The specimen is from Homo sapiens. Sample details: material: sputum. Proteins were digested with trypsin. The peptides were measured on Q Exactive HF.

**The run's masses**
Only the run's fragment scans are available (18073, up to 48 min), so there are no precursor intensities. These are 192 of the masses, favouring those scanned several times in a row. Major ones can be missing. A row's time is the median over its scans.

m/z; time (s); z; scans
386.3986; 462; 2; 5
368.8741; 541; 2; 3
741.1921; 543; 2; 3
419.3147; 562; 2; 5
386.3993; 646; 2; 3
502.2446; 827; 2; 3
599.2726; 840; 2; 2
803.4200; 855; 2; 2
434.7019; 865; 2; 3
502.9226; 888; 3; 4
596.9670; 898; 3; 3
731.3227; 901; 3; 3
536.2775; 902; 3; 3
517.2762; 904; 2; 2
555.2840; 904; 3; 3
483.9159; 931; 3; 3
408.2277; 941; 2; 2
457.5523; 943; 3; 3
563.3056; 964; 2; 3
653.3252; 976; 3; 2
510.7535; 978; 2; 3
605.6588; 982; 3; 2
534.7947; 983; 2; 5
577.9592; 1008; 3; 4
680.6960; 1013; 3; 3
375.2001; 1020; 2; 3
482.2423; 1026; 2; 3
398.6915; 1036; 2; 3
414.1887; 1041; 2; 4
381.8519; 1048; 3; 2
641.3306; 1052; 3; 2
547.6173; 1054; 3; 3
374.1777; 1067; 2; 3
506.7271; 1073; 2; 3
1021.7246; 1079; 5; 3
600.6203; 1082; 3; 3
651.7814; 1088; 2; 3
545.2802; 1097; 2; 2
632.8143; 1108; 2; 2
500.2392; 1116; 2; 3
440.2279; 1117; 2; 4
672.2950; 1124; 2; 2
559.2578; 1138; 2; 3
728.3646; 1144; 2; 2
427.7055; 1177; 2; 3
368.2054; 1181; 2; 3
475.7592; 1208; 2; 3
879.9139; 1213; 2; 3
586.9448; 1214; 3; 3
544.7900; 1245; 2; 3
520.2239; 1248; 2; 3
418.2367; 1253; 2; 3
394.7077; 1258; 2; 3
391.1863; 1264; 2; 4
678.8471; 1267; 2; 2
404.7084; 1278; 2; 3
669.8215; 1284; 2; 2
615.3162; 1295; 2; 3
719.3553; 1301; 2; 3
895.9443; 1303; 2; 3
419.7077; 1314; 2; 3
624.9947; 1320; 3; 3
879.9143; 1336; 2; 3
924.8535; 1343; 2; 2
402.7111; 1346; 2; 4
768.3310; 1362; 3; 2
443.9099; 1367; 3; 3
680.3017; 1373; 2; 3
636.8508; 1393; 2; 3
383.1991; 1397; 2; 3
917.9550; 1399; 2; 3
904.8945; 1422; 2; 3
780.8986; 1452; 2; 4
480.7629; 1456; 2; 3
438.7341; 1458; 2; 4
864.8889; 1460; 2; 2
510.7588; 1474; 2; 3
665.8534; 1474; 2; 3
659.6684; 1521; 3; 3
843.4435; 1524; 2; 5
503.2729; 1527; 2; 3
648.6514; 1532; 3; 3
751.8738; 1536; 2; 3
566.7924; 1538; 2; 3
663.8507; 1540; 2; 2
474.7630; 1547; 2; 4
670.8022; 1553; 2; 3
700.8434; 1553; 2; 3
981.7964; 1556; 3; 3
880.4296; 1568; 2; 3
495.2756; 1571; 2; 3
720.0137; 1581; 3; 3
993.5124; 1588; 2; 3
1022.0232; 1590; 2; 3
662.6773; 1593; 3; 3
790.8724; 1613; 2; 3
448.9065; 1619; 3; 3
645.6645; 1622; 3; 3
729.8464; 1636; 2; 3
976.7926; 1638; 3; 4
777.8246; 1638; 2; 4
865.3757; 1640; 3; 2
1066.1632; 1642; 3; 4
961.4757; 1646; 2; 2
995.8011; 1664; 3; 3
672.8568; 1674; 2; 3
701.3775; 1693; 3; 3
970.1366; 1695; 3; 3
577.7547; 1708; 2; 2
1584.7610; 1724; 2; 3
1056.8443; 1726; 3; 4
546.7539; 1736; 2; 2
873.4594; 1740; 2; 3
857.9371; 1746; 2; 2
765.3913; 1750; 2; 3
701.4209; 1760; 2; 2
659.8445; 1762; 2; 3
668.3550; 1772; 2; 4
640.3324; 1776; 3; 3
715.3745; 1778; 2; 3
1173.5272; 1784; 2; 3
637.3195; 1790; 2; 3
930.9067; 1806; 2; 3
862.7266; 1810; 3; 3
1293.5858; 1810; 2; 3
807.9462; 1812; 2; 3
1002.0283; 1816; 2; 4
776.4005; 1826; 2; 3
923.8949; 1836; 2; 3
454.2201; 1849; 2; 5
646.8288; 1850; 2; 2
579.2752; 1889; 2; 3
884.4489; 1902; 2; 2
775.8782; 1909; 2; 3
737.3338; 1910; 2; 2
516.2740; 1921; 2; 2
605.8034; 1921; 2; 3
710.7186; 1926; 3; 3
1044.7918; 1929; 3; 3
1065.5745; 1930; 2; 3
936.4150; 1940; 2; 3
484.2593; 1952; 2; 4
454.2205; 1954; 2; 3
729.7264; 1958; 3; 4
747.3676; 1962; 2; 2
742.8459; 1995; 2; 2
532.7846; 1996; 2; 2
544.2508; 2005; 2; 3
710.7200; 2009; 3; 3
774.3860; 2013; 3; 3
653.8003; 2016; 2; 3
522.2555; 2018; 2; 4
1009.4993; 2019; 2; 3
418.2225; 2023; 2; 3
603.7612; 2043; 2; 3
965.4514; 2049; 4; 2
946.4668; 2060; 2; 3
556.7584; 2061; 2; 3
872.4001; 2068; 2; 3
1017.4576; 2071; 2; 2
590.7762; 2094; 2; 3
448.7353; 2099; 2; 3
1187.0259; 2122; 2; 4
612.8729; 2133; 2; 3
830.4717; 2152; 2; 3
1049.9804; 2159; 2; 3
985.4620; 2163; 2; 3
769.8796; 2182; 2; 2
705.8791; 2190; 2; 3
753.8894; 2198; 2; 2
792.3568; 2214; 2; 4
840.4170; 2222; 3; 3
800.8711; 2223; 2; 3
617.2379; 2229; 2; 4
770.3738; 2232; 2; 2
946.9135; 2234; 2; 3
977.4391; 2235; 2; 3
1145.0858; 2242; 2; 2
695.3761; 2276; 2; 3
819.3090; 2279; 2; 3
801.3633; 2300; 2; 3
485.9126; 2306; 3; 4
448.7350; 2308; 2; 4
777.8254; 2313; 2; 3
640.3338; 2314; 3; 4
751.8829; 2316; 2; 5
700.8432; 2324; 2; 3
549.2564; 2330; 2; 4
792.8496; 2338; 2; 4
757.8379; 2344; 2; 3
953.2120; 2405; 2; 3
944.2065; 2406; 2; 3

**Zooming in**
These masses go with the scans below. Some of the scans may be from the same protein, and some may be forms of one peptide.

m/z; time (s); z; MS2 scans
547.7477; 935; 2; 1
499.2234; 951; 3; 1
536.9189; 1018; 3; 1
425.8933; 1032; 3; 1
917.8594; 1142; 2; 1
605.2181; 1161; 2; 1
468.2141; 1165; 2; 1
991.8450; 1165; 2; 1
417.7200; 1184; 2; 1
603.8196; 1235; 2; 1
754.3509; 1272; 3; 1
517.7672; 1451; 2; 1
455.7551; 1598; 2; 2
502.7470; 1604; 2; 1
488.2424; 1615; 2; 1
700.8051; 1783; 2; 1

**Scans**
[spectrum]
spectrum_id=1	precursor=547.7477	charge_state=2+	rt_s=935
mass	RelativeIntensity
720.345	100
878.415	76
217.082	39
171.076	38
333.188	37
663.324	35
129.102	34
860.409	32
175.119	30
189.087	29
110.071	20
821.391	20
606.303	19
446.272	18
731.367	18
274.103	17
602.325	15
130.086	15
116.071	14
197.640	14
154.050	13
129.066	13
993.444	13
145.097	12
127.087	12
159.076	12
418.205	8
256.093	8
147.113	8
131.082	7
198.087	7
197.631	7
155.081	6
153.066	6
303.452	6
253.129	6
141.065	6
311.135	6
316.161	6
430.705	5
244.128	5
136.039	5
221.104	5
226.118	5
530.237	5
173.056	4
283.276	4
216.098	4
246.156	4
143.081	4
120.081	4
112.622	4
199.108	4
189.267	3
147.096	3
Interpretation: TDGTGGC(+57.02)ISAR
Match confidence: 99%
From: Mucin-5AC (MUC5AC, P98088)
What each peak is: y1+ at 175.119 | y2+ at 246.156 | y3+ at 333.188 | y4+ at 446.272 | y5+ at 606.303 | y6+ at 663.324 | y7+ at 720.345 | y8+ at 821.391 | y9+ at 878.415 | y10+ at 993.444 | b2+ at 217.082 | b3+ at 274.103 | y3-NH3+ at 316.161 | y9-H2O+ at 860.409 | y9-H2O++ at 430.705 | b3-H2O+ at 256.093 | a2+ at 189.087 | internal GT-CO at 131.082 | internal GT-H2O at 141.065 | internal GT at 159.076 | internal DG at 173.056 | internal GTG-H2O at 198.087 | internal GTG at 216.098

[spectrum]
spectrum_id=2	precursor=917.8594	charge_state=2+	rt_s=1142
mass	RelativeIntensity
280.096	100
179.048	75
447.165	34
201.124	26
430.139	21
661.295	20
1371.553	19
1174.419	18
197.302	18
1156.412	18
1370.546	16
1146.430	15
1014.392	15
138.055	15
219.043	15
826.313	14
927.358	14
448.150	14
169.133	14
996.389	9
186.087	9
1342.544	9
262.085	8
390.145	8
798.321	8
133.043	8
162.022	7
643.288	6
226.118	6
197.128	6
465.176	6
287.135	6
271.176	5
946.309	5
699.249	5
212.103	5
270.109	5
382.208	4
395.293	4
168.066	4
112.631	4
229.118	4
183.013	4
Interpretation: DIGC(+57.02)DQHTSC(+57.02)PVGQTC(+57.02)
Match confidence: 99%
From: Progranulin (GRN, P28799)
What each peak is: y1+ at 179.048 | y2+ at 280.096 | y4+ at 465.176 | y6+ at 661.295 | b2+ at 229.118 | b7+ at 826.313 | b8+ at 927.358 | b9+ at 1014.392 | b10+ at 1174.419 | b12+ at 1370.546 | y2-H2O+ at 262.085 | y3-H2O+ at 390.145 | y4-H2O+ at 447.165 | y4-NH3+ at 448.150 | y6-H2O+ at 643.288 | y12-H2O+ at 1371.553 | b9-H2O+ at 996.389 | b10-H2O+ at 1156.412 | a2+ at 201.124 | a7+ at 798.321 | a10+ at 1146.430 | a12+ at 1342.544 | internal PV-CO at 169.133 | internal GQ at 186.087 | internal PV at 197.128 | internal GQT at 287.135 | internal PVGQ at 382.208 | imm(C(cam)) at 133.043

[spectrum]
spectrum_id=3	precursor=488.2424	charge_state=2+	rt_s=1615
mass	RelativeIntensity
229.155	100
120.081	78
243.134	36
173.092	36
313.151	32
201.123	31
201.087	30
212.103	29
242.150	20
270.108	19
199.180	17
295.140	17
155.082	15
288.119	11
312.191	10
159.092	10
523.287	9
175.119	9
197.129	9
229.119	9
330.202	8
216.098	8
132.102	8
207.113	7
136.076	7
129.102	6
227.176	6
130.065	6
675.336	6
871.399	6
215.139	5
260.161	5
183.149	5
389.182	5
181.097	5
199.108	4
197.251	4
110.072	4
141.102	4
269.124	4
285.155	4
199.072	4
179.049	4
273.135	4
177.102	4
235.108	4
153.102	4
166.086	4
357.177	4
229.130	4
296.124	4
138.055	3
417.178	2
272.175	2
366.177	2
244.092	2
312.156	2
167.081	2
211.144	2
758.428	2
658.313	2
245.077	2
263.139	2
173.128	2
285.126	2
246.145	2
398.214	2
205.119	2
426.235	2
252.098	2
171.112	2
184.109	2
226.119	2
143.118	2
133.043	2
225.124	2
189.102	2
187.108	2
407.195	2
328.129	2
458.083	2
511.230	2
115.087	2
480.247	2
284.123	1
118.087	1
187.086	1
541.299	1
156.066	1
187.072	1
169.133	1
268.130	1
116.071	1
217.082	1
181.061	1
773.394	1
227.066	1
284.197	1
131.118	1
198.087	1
Interpretation: AESFPNTPL
Match confidence: 99%
From: Mucin-5AC (MUC5AC, P98088)
What each peak is: y1+ at 132.102 | y2+ at 229.155 | y3+ at 330.202 | y5+ at 541.299 | b2+ at 201.087 | b3+ at 288.119 | y2-H2O+ at 211.144 | y3-H2O+ at 312.191 | y4-H2O+ at 426.235 | y5-H2O+ at 523.287 | b3-H2O+ at 270.108 | b4-H2O+ at 417.178 | a2+ at 173.092 | internal TP-CO at 171.112 | internal TP-H2O at 181.097 | internal PN-CO at 184.109 | internal NT-H2O at 198.087 | internal ES-H2O at 199.072 | internal TP at 199.108 | internal SF-CO at 207.113 | internal PN at 212.103 | internal NT at 216.098 | internal ES at 217.082 | internal SF at 235.108 | internal PNT-H2O at 295.140 | internal PNT at 313.151 | imm(F) at 120.081

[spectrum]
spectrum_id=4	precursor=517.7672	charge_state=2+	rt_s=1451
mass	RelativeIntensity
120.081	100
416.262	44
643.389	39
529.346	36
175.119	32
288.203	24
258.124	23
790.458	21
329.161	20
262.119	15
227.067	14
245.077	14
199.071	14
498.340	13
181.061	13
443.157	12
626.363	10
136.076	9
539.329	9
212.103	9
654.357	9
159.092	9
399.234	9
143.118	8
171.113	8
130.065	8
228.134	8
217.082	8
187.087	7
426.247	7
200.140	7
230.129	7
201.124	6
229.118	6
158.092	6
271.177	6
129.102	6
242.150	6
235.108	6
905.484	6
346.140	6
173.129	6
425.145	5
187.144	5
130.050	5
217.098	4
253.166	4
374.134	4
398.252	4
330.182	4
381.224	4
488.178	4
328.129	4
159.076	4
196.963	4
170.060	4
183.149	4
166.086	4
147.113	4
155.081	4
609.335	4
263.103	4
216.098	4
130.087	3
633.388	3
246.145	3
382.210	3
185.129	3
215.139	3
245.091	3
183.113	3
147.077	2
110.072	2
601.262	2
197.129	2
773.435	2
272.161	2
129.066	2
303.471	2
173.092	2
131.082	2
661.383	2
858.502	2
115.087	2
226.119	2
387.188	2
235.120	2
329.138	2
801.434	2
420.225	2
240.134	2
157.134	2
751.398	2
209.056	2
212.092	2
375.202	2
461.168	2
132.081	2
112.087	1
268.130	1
Interpretation: EDFNIQLR
Match confidence: 99%
From: Mucin-5AC (MUC5AC, P98088)
What each peak is: y1+ at 175.119 | y2+ at 288.203 | y3+ at 416.262 | y4+ at 529.346 | y5+ at 643.389 | y6+ at 790.458 | y7+ at 905.484 | b2+ at 245.077 | y1-NH3+ at 158.092 | y2-NH3+ at 271.177 | y3-H2O+ at 398.252 | y3-NH3+ at 399.234 | y5-NH3+ at 626.363 | y6-NH3+ at 773.435 | b2-H2O+ at 227.067 | b3-H2O+ at 374.134 | b4-H2O+ at 488.178 | b5-H2O+ at 601.262 | a2+ at 217.082 | internal NI-CO at 200.140 | internal NI at 228.134 | internal DF-CO at 235.108 | internal IQ at 242.150 | internal FN at 262.119 | internal DF at 263.103 | internal FNI at 375.202 | imm(R-NH3) at 112.087 | imm(F) at 120.081

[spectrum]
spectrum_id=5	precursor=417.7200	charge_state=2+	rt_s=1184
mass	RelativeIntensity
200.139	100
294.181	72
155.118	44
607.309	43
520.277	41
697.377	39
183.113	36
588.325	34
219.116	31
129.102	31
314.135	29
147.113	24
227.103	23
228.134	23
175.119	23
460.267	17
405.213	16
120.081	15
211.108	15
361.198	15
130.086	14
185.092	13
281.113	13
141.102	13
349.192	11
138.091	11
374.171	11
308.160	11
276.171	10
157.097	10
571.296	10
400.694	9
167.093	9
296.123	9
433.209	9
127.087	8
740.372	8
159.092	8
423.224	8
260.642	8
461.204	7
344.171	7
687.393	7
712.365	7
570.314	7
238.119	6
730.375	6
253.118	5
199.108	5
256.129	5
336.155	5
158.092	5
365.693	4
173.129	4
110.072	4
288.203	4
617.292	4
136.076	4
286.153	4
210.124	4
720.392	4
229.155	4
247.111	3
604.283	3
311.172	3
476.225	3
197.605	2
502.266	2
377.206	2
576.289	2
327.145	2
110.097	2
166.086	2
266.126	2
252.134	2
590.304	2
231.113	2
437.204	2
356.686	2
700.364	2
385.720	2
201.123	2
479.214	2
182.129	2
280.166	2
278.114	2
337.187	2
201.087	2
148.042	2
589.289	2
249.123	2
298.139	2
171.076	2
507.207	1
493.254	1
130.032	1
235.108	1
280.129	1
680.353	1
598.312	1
Interpretation: NLSPEFK
Match confidence: 99%
From: Mucin-5AC (MUC5AC, P98088)
What each peak is: y1+ at 147.113 | y2+ at 294.181 | y3+ at 423.224 | y4+ at 520.277 | y4++ at 260.642 | y5+ at 607.309 | y6+ at 720.392 | b2+ at 228.134 | y1-H2O+ at 129.102 | y1-NH3+ at 130.086 | y2-H2O+ at 276.171 | y3-H2O+ at 405.213 | y4-H2O+ at 502.266 | b2-H2O+ at 210.124 | b2-NH3+ at 211.108 | b3-NH3+ at 298.139 | a2+ at 200.139 | internal SPE-H2O at 296.123 | internal SPE at 314.135 | internal PEF at 374.171 | internal SPEF at 461.204 | imm(F) at 120.081

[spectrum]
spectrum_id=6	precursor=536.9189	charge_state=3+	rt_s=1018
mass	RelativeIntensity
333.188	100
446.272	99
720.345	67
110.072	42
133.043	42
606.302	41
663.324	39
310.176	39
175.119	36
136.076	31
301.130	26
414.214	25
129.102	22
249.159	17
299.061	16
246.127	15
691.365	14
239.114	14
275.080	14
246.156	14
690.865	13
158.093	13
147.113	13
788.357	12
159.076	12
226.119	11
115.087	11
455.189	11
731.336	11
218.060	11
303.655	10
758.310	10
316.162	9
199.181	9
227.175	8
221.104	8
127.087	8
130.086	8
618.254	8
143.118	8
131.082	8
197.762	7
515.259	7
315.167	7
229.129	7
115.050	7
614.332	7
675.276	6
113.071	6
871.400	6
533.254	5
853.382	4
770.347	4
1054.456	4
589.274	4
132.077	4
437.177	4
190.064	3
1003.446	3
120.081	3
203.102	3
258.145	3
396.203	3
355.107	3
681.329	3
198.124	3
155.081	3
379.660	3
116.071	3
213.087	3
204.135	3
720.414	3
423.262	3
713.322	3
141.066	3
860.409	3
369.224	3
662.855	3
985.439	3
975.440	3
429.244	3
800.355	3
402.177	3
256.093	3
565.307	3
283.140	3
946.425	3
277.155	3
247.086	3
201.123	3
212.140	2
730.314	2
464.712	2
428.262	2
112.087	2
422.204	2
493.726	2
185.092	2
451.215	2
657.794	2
Against scan 1, the neutral mass is about 514.25 Da heavier. The peaks in common include that scan's y1+, y2+, y3+, y4+, y5+, y6+ and y7+. Shifted by that mass: scan 1's b2+ to 731.336 (b6+ here), b3+ to 788.357 (b7+ here).
Interpretation: IYHTTDGTGGC(+57.02)ISAR
Match confidence: 99%
From: Mucin-5AC (MUC5AC, P98088)
What each peak is: y1+ at 175.119 | y2+ at 246.156 | y3+ at 333.188 | y4+ at 446.272 | y5+ at 606.302 | y5++ at 303.655 | y6+ at 663.324 | y7+ at 720.345 | b2+ at 277.155 | b3+ at 414.214 | b4+ at 515.259 | b6+ at 731.336 | b7+ at 788.357 | b9+ at 946.425 | b10+ at 1003.446 | y1-NH3+ at 158.093 | y2-NH3+ at 229.129 | y3-NH3+ at 316.162 | y4-H2O+ at 428.262 | y4-NH3+ at 429.244 | y5-NH3+ at 589.274 | y9-H2O+ at 860.409 | y10-H2O+ at 975.440 | y13-H2O++ at 657.794 | b3-H2O+ at 396.203 | b6-H2O+ at 713.322 | b7-H2O+ at 770.347 | b8-H2O+ at 871.400 | b9-H2O++ at 464.712 | b10-H2O+ at 985.439 | a2+ at 249.159 | internal GG at 115.050 | internal GT-CO at 131.082 | internal GT-H2O at 141.066 | internal GT at 159.076 | internal TT-H2O at 185.092 | internal GC(+57.02)-CO at 190.064 | internal IS at 201.123 | internal TT at 203.102 | internal GC(+57.02) at 218.060 | internal HT-H2O at 221.104 | internal HT at 239.114 | internal GGC(+57.02) at 275.080 | internal YH at 301.130 | internal YHT at 402.177 | internal HTTD at 455.189 | imm(H) at 110.072 | imm(R-NH3) at 112.087 | imm(C(cam)) at 133.043 | imm(Y) at 136.076

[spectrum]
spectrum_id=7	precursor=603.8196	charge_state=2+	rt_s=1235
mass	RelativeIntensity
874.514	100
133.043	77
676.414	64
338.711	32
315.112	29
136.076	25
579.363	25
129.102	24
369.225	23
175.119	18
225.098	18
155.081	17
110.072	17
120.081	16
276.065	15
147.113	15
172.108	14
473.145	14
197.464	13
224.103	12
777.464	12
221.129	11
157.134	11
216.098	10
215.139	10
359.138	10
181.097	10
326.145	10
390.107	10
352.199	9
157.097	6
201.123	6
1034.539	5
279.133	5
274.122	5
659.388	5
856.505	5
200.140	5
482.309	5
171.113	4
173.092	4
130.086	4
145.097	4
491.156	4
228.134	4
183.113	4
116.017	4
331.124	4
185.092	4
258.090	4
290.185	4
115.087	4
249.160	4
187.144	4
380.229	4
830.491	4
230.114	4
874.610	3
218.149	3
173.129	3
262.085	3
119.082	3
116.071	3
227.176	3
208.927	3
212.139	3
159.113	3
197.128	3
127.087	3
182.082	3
Interpretation: ATC(+57.02)PTPPLPPR
Match confidence: 99%
From: Mucin-5AC (MUC5AC, P98088)
What each peak is: y1+ at 175.119 | y3+ at 369.225 | y4+ at 482.309 | y5+ at 579.363 | y5++ at 290.185 | y6+ at 676.414 | y6++ at 338.711 | y7+ at 777.464 | y8+ at 874.514 | y9+ at 1034.539 | b2+ at 173.092 | y3-NH3+ at 352.199 | y6-NH3+ at 659.388 | y7-H2O++ at 380.229 | y8-H2O+ at 856.505 | b2-H2O+ at 155.081 | b3-H2O+ at 315.112 | a2+ at 145.097 | internal C(+57.02)P at 258.090 | internal TC(+57.02) at 262.085 | internal TC(+57.02)P at 359.138 | imm(C(cam)) at 133.043

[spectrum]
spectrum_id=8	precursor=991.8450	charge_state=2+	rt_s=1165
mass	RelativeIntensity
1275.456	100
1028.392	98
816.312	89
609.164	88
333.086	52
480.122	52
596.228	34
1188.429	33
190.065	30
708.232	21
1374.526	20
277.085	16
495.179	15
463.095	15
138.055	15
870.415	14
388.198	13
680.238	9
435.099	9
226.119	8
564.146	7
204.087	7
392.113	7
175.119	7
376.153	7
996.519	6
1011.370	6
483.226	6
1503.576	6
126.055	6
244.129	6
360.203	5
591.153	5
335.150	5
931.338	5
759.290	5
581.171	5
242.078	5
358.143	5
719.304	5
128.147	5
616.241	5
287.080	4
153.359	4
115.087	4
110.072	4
Interpretation: (+57.02)-C(+57.02)DM(+15.99)EVSC(+57.02)PDGYTC(+57.02)C(+57.02)R
Match confidence: 75%
Other candidates: something unlisted - 25%
From: Progranulin (GRN, P28799), if the peptide is right
What each peak is: y1+ at 175.119 | y2+ at 335.150 | y3+ at 495.179 | y4+ at 596.228 | y5+ at 759.290 | y6+ at 816.312 | y7+ at 931.338 | y8+ at 1028.392 | y9+ at 1188.429 | y10+ at 1275.456 | y11+ at 1374.526 | y12+ at 1503.576 | b2+ at 333.086 | b3+ at 480.122 | b4+ at 609.164 | b5+ at 708.232 | y8-NH3+ at 1011.370 | b4-H2O+ at 591.153 | a1+ at 190.065 | a4+ at 581.171 | a5+ at 680.238 | internal M(+15.99)E at 277.085 | internal M(+15.99)EV-H2O at 358.143 | internal M(+15.99)EV at 376.153 | internal DM(+15.99)E at 392.113

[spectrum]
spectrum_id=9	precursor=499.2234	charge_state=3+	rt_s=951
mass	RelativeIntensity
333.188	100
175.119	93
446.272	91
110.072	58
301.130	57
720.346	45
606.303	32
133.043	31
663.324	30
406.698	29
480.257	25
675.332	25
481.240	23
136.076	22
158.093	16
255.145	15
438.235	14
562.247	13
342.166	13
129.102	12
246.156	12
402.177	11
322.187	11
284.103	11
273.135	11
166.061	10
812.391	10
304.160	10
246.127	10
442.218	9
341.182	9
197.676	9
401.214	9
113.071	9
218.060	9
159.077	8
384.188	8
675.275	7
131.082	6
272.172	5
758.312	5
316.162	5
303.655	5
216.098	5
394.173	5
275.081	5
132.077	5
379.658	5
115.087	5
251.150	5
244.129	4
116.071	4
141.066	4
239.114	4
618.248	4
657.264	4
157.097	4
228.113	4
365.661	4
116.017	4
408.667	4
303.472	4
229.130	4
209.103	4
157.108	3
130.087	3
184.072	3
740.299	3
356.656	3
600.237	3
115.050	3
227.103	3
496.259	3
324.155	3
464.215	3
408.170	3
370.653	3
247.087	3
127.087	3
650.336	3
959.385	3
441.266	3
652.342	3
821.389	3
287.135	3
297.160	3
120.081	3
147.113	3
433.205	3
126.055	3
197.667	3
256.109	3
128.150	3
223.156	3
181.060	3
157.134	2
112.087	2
Against scan 6, this peptide measures about 113.09 Da lighter. Shared peaks include that scan's y1+, y2+, y3+, y4+, y5+, y5++, y6+ and y7+. Shifted by that mass: scan 6's b3+ to 301.130 (b2+ here), b4+ to 402.177 (b3+ here), b6+ to 618.248 (b5+ here), b7+ to 675.275 (b6+ here).
Interpretation: YHTTDGTGGC(+57.02)ISAR
Match confidence: 99%
From: Mucin-5AC (MUC5AC, P98088)
What each peak is: y1+ at 175.119 | y2+ at 246.156 | y3+ at 333.188 | y4+ at 446.272 | y5+ at 606.303 | y5++ at 303.655 | y6+ at 663.324 | y7+ at 720.346 | y8+ at 821.389 | b2+ at 301.130 | b3+ at 402.177 | b5+ at 618.248 | b6+ at 675.275 | y1-H2O+ at 157.108 | y1-NH3+ at 158.093 | y2-NH3+ at 229.130 | y3-NH3+ at 316.162 | b5-H2O+ at 600.237 | b6-H2O+ at 657.264 | b7-H2O+ at 758.312 | b7-H2O++ at 379.658 | b8-H2O++ at 408.170 | a2+ at 273.135 | internal GG at 115.050 | internal GT-CO at 131.082 | internal GT-H2O at 141.066 | internal GT at 159.077 | internal GTG at 216.098 | internal GC(+57.02) at 218.060 | internal HT at 239.114 | internal GGC(+57.02) at 275.081 | imm(H) at 110.072 | imm(R-NH3) at 112.087 | imm(C(cam)) at 133.043 | imm(Y) at 136.076

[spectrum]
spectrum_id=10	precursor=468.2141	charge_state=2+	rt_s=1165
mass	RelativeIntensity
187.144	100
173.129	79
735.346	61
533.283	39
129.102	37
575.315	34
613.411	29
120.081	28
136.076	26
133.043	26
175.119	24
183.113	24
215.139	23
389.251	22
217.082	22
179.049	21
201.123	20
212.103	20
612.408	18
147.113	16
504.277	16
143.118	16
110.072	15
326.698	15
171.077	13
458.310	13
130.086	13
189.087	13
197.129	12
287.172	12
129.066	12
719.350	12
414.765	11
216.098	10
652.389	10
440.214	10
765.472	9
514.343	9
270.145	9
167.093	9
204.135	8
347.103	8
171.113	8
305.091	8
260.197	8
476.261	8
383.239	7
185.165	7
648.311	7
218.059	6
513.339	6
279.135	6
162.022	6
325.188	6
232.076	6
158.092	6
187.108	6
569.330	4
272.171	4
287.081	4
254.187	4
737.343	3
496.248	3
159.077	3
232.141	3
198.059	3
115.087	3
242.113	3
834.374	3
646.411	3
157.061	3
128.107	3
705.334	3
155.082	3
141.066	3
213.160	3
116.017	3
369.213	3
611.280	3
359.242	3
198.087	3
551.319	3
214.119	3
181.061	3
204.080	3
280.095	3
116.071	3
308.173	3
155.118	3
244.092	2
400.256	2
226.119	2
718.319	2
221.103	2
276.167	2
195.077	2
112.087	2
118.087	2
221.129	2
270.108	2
Interpretation: TDADGPFGR
Match confidence: 90%
From: Mucin-5AC (MUC5AC, P98088)
What each peak is: y1+ at 175.119 | y2+ at 232.141 | y4+ at 476.261 | y5+ at 533.283 | y6+ at 648.311 | y7+ at 719.350 | y8+ at 834.374 | b2+ at 217.082 | y1-NH3+ at 158.092 | b3-H2O+ at 270.108 | a2+ at 189.087 | imm(R-NH3) at 112.087 | imm(F) at 120.081

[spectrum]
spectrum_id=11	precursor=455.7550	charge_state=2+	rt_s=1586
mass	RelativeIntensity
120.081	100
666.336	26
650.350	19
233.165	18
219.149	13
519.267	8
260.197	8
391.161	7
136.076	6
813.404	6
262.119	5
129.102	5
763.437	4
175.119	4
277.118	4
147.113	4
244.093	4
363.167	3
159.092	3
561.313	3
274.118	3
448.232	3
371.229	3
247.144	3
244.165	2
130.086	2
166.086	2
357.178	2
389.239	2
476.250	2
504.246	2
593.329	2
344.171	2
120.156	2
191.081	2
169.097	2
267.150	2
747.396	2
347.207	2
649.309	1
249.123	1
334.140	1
Interpretation: FLGGFELK
Match confidence: 99%
From: Mucin-5AC (MUC5AC, P98088)
What each peak is: y1+ at 147.113 | y2+ at 260.197 | y3+ at 389.239 | y5+ at 593.329 | y6+ at 650.350 | y7+ at 763.437 | y1-H2O+ at 129.102 | y1-NH3+ at 130.086 | y3-H2O+ at 371.229 | a2+ at 233.165 | internal FE-CO at 249.123 | internal GGF at 262.119 | internal FE at 277.118 | internal GFE at 334.140 | internal GGFE at 391.161 | imm(F) at 120.081

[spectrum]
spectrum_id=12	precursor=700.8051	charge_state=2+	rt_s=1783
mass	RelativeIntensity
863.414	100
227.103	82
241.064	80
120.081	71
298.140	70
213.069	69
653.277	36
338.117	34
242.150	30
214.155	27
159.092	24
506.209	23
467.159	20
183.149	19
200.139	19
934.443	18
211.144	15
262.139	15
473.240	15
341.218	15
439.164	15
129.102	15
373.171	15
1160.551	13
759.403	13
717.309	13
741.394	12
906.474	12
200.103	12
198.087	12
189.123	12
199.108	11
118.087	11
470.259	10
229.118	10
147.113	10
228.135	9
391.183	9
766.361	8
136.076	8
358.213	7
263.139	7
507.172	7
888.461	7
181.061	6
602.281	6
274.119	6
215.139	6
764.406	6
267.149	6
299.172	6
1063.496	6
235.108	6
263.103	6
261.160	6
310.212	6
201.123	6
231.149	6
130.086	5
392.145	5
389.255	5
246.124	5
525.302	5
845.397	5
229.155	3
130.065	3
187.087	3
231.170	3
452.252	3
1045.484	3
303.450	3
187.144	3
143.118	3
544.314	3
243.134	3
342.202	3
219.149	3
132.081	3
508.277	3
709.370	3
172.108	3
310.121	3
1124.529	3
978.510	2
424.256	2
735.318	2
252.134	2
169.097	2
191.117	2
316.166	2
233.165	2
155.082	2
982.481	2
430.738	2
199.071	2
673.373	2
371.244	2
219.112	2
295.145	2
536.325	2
Interpretation: C(+39.99)PPEAPIFDEDK
Match confidence: 75%
Other candidates: something unlisted - 25%
From: Mucin-5AC (MUC5AC, P98088), if the peptide is right
What each peak is: y1+ at 147.113 | y2+ at 262.139 | y3+ at 391.183 | y4+ at 506.209 | y5+ at 653.277 | y6+ at 766.361 | y7+ at 863.414 | y8+ at 934.443 | y9+ at 1063.496 | y10+ at 1160.551 | b2+ at 241.064 | b3+ at 338.117 | b4+ at 467.159 | y1-H2O+ at 129.102 | y1-NH3+ at 130.086 | y3-H2O+ at 373.171 | y7-H2O+ at 845.397 | y9-H2O+ at 1045.484 | a2+ at 213.069 | a3+ at 310.121 | a4+ at 439.164 | internal AP at 169.097 | internal PI-CO at 183.149 | internal PE-CO at 199.108 | internal PI at 211.144 | internal PE at 227.103 | internal IF-CO at 233.165 | internal FD-CO at 235.108 | internal IF at 261.160 | internal FD at 263.103 | internal PEA at 298.140 | internal PIF at 358.213 | internal FDE at 392.145 | internal PIFD at 473.240 | internal FDED at 507.172 | internal PEAPI at 508.277 | internal PIFDE at 602.281 | internal PIFDED at 717.309 | imm(F) at 120.081

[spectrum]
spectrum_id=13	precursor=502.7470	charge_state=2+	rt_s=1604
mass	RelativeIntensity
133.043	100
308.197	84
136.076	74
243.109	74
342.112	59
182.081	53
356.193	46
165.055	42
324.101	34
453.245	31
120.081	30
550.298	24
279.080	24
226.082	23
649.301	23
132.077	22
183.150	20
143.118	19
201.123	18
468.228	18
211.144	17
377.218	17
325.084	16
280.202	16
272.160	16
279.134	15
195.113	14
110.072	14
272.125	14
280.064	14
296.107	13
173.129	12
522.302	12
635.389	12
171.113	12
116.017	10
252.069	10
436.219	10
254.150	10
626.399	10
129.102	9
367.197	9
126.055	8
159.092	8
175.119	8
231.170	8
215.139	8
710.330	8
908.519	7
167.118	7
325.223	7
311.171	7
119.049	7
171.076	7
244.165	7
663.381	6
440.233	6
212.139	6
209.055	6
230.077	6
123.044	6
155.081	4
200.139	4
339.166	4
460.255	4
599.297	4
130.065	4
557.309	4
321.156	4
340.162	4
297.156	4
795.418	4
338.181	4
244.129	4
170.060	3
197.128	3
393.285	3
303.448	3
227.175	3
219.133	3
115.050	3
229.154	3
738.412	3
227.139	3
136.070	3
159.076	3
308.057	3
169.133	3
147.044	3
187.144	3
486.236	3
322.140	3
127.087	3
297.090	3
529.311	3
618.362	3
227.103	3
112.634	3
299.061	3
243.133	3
Interpretation: NQLPPIC(+57.02)Y
Match confidence: 99%
From: Mucin-5AC (MUC5AC, P98088)
What each peak is: y1+ at 182.081 | y2+ at 342.112 | y5+ at 649.301 | b2+ at 243.109 | b3+ at 356.193 | b4+ at 453.245 | b5+ at 550.298 | b6+ at 663.381 | y2-H2O+ at 324.101 | b2-NH3+ at 226.082 | b3-H2O+ at 338.181 | b3-NH3+ at 339.166 | b4-NH3+ at 436.219 | a5+ at 522.302 | a6+ at 635.389 | internal LPP at 308.197 | internal PPIC(+57.02) at 468.228 | imm(C(cam)) at 133.043 | imm(Y) at 136.076

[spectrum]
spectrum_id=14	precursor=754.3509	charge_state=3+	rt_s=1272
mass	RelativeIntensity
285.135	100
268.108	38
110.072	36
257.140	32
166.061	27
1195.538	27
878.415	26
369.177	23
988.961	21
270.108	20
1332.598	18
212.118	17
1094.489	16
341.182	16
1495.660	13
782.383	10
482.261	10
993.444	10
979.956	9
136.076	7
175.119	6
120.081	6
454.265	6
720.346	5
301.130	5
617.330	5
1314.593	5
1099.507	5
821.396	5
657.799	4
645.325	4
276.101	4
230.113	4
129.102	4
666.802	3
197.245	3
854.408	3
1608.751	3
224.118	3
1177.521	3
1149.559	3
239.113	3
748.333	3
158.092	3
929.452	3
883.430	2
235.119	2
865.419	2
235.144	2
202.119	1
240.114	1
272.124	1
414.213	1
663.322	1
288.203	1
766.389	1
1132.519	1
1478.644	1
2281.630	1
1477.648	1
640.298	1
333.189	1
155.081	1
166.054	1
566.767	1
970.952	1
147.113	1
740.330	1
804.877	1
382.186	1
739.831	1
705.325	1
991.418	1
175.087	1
Against scan 6, the neutral mass is about 652.30 Da heavier. Shared peaks include scan 6's y1+, y3+, y6+ and y7+. Shifted by that mass: that scan's b2+ to 929.452 (b8+ here).
Interpretation: FHPGDVIYHTTDGTGGC(+57.02)ISAR
Match confidence: 99%
From: Mucin-5AC (MUC5AC, P98088)
What each peak is: y1+ at 175.119 | y3+ at 333.189 | y6+ at 663.322 | y7+ at 720.346 | y8+ at 821.396 | y9+ at 878.415 | y10+ at 993.444 | y11+ at 1094.489 | y12+ at 1195.538 | y13+ at 1332.598 | y13++ at 666.802 | y14+ at 1495.660 | y14++ at 748.333 | y15+ at 1608.751 | y15++ at 804.877 | y16++ at 854.408 | y19++ at 988.961 | y20+++ at 705.325 | b2+ at 285.135 | b3+ at 382.186 | b7+ at 766.389 | b8+ at 929.452 | y1-NH3+ at 158.092 | y12-H2O+ at 1177.521 | y13-H2O+ at 1314.593 | y13-H2O++ at 657.799 | y14-H2O+ at 1477.648 | y14-NH3+ at 1478.644 | y19-H2O++ at 979.956 | b10-H2O+ at 1149.559 | a2+ at 257.140 | internal PG at 155.081 | internal HP at 235.119 | internal HT at 239.113 | internal PGD at 270.108 | internal GDV at 272.124 | internal YH at 301.130 | internal PGDV at 369.177 | internal IYH at 414.213 | internal PGDVI at 482.261 | internal PGDVIY at 645.325 | imm(H) at 110.072 | imm(F) at 120.081 | imm(Y) at 136.076

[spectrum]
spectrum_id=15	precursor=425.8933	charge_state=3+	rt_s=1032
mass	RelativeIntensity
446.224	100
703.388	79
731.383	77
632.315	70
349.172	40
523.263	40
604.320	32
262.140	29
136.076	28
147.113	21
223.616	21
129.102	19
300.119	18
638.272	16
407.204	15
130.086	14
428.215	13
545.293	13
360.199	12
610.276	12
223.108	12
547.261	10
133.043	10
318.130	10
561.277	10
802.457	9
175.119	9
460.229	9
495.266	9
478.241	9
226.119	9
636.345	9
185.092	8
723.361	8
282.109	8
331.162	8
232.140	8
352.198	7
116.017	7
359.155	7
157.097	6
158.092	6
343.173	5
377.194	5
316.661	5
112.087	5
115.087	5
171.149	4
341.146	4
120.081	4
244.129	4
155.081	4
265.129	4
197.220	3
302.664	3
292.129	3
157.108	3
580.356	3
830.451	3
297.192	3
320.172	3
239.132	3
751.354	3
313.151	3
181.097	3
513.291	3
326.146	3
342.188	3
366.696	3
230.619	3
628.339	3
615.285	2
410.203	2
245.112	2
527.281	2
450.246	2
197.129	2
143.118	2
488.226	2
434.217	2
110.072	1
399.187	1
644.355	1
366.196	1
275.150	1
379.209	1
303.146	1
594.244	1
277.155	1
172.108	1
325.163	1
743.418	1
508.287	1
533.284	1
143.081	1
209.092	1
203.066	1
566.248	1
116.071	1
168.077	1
Interpretation: SYRPGAVVPSDK
Match confidence: 99%
From: Mucin-5AC (MUC5AC, P98088)
What each peak is: y1+ at 147.113 | y2+ at 262.140 | y3+ at 349.172 | y4+ at 446.224 | y4++ at 223.616 | y5+ at 545.293 | y6+ at 644.355 | y10++ at 513.291 | b3+ at 407.204 | b5+ at 561.277 | b6+ at 632.315 | b6++ at 316.661 | b7+ at 731.383 | b7++ at 366.196 | b8+ at 830.451 | y1-H2O+ at 129.102 | y1-NH3+ at 130.086 | y2-H2O+ at 244.129 | y2-NH3+ at 245.112 | y3-H2O+ at 331.162 | y4-H2O+ at 428.215 | y5-H2O+ at 527.281 | b6-NH3+ at 615.285 | a2+ at 223.108 | a3+ at 379.209 | a5+ at 533.284 | a6+ at 604.320 | a7+ at 703.388 | a8+ at 802.457 | internal PG at 155.081 | internal PS-CO at 157.097 | internal PS at 185.092 | internal VP at 197.129 | internal SD at 203.066 | internal PGA at 226.119 | internal PSD-H2O at 282.109 | internal PSD at 300.119 | internal VPSD at 399.187 | imm(R-NH3) at 112.087 | imm(Y) at 136.076
Looks chimeric with: RYGTC(+57.02)IYQGR (3+), giving y1+ at 175.119 | y2+ at 232.140 | b2+ at 320.172 | y3+ at 360.199 | b3+ at 377.194 | b4+ at 478.241 | y4+ at 523.263 | y5+ at 636.345 | b5+ at 638.272 | b6+ at 751.354

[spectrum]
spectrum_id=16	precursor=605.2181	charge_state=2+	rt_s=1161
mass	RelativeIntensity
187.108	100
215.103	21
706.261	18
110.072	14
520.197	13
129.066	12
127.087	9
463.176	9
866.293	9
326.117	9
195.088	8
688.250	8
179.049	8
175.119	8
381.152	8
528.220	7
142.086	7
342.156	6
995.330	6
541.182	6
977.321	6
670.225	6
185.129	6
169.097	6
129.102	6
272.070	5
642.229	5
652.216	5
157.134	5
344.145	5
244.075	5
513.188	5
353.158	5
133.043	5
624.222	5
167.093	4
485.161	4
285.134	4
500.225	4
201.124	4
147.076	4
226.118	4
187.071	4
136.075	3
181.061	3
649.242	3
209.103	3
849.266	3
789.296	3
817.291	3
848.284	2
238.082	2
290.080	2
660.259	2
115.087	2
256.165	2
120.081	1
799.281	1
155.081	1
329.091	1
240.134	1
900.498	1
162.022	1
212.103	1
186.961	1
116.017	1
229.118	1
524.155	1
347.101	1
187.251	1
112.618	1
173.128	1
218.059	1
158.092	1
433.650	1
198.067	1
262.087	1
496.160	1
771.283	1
Interpretation: DVEC(+57.02)GEGHFC(+57.02)
Match confidence: 99%
From: Progranulin (GRN, P28799)
What each peak is: y1+ at 179.049 | y2+ at 326.117 | y3+ at 463.176 | y4+ at 520.197 | y5+ at 649.242 | y6+ at 706.261 | y7+ at 866.293 | y7++ at 433.650 | y8+ at 995.330 | b2+ at 215.103 | b3+ at 344.145 | y6-H2O+ at 688.250 | y7-H2O+ at 848.284 | y8-H2O+ at 977.321 | a2+ at 187.108 | internal GH-CO at 167.093 | internal GE at 187.071 | internal GH at 195.088 | internal VE-CO at 201.124 | internal C(+57.02)G at 218.059 | internal VE at 229.118 | internal EC(+57.02)-CO at 262.087 | internal EC(+57.02)-H2O at 272.070 | internal HF at 285.134 | internal EC(+57.02) at 290.080 | internal EC(+57.02)G-H2O at 329.091 | internal GHF at 342.156 | internal EC(+57.02)G at 347.101 | internal GEGH at 381.152 | imm(H) at 110.072 | imm(F) at 120.081 | imm(C(cam)) at 133.043

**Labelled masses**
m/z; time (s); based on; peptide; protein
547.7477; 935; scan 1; TDGTGGC(+57.02)ISAR; MUC5AC
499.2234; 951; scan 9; YHTTDGTGGC(+57.02)ISAR; MUC5AC
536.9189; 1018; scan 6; IYHTTDGTGGC(+57.02)ISAR; MUC5AC
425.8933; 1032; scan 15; SYRPGAVVPSDK; MUC5AC
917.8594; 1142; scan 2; DIGC(+57.02)DQHTSC(+57.02)PVGQTC(+57.02); GRN
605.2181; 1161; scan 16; DVEC(+57.02)GEGHFC(+57.02); GRN
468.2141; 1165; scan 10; TDADGPFGR; MUC5AC
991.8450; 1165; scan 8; (+57.02)-C(+57.02)DM(+15.99)EVSC(+57.02)PDGYTC(+57.02)C(+57.02)R (uncertain); GRN, if the peptide is right
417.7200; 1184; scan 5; NLSPEFK; MUC5AC
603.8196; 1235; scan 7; ATC(+57.02)PTPPLPPR; MUC5AC
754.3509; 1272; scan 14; FHPGDVIYHTTDGTGGC(+57.02)ISAR; MUC5AC
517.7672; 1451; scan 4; EDFNIQLR; MUC5AC
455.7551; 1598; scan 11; FLGGFELK; MUC5AC
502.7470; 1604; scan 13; NQLPPIC(+57.02)Y; MUC5AC
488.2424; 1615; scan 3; AESFPNTPL; MUC5AC
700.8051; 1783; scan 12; C(+39.99)PPEAPIFDEDK (uncertain); MUC5AC, if the peptide is right

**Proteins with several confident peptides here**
- Scans 1, 3, 4, 5, 6, 7, 9, 10, 11, 13, 14 and 15: 12 peptides of Mucin-5AC (MUC5AC, P98088). These scans cover residues 116-123, 635-643, 967-974, 1023-1029, 1226-1236, 1243-1254, 1284-1304, 1626-1634 and 1655-1662 of its 5654 residues. Scan 12 may belong here too.
- Scans 2 and 16: 2 peptides of Progranulin (GRN, P28799). These scans cover residues 441-456 and 518-527 of its 593 residues. Scan 8 may belong here too.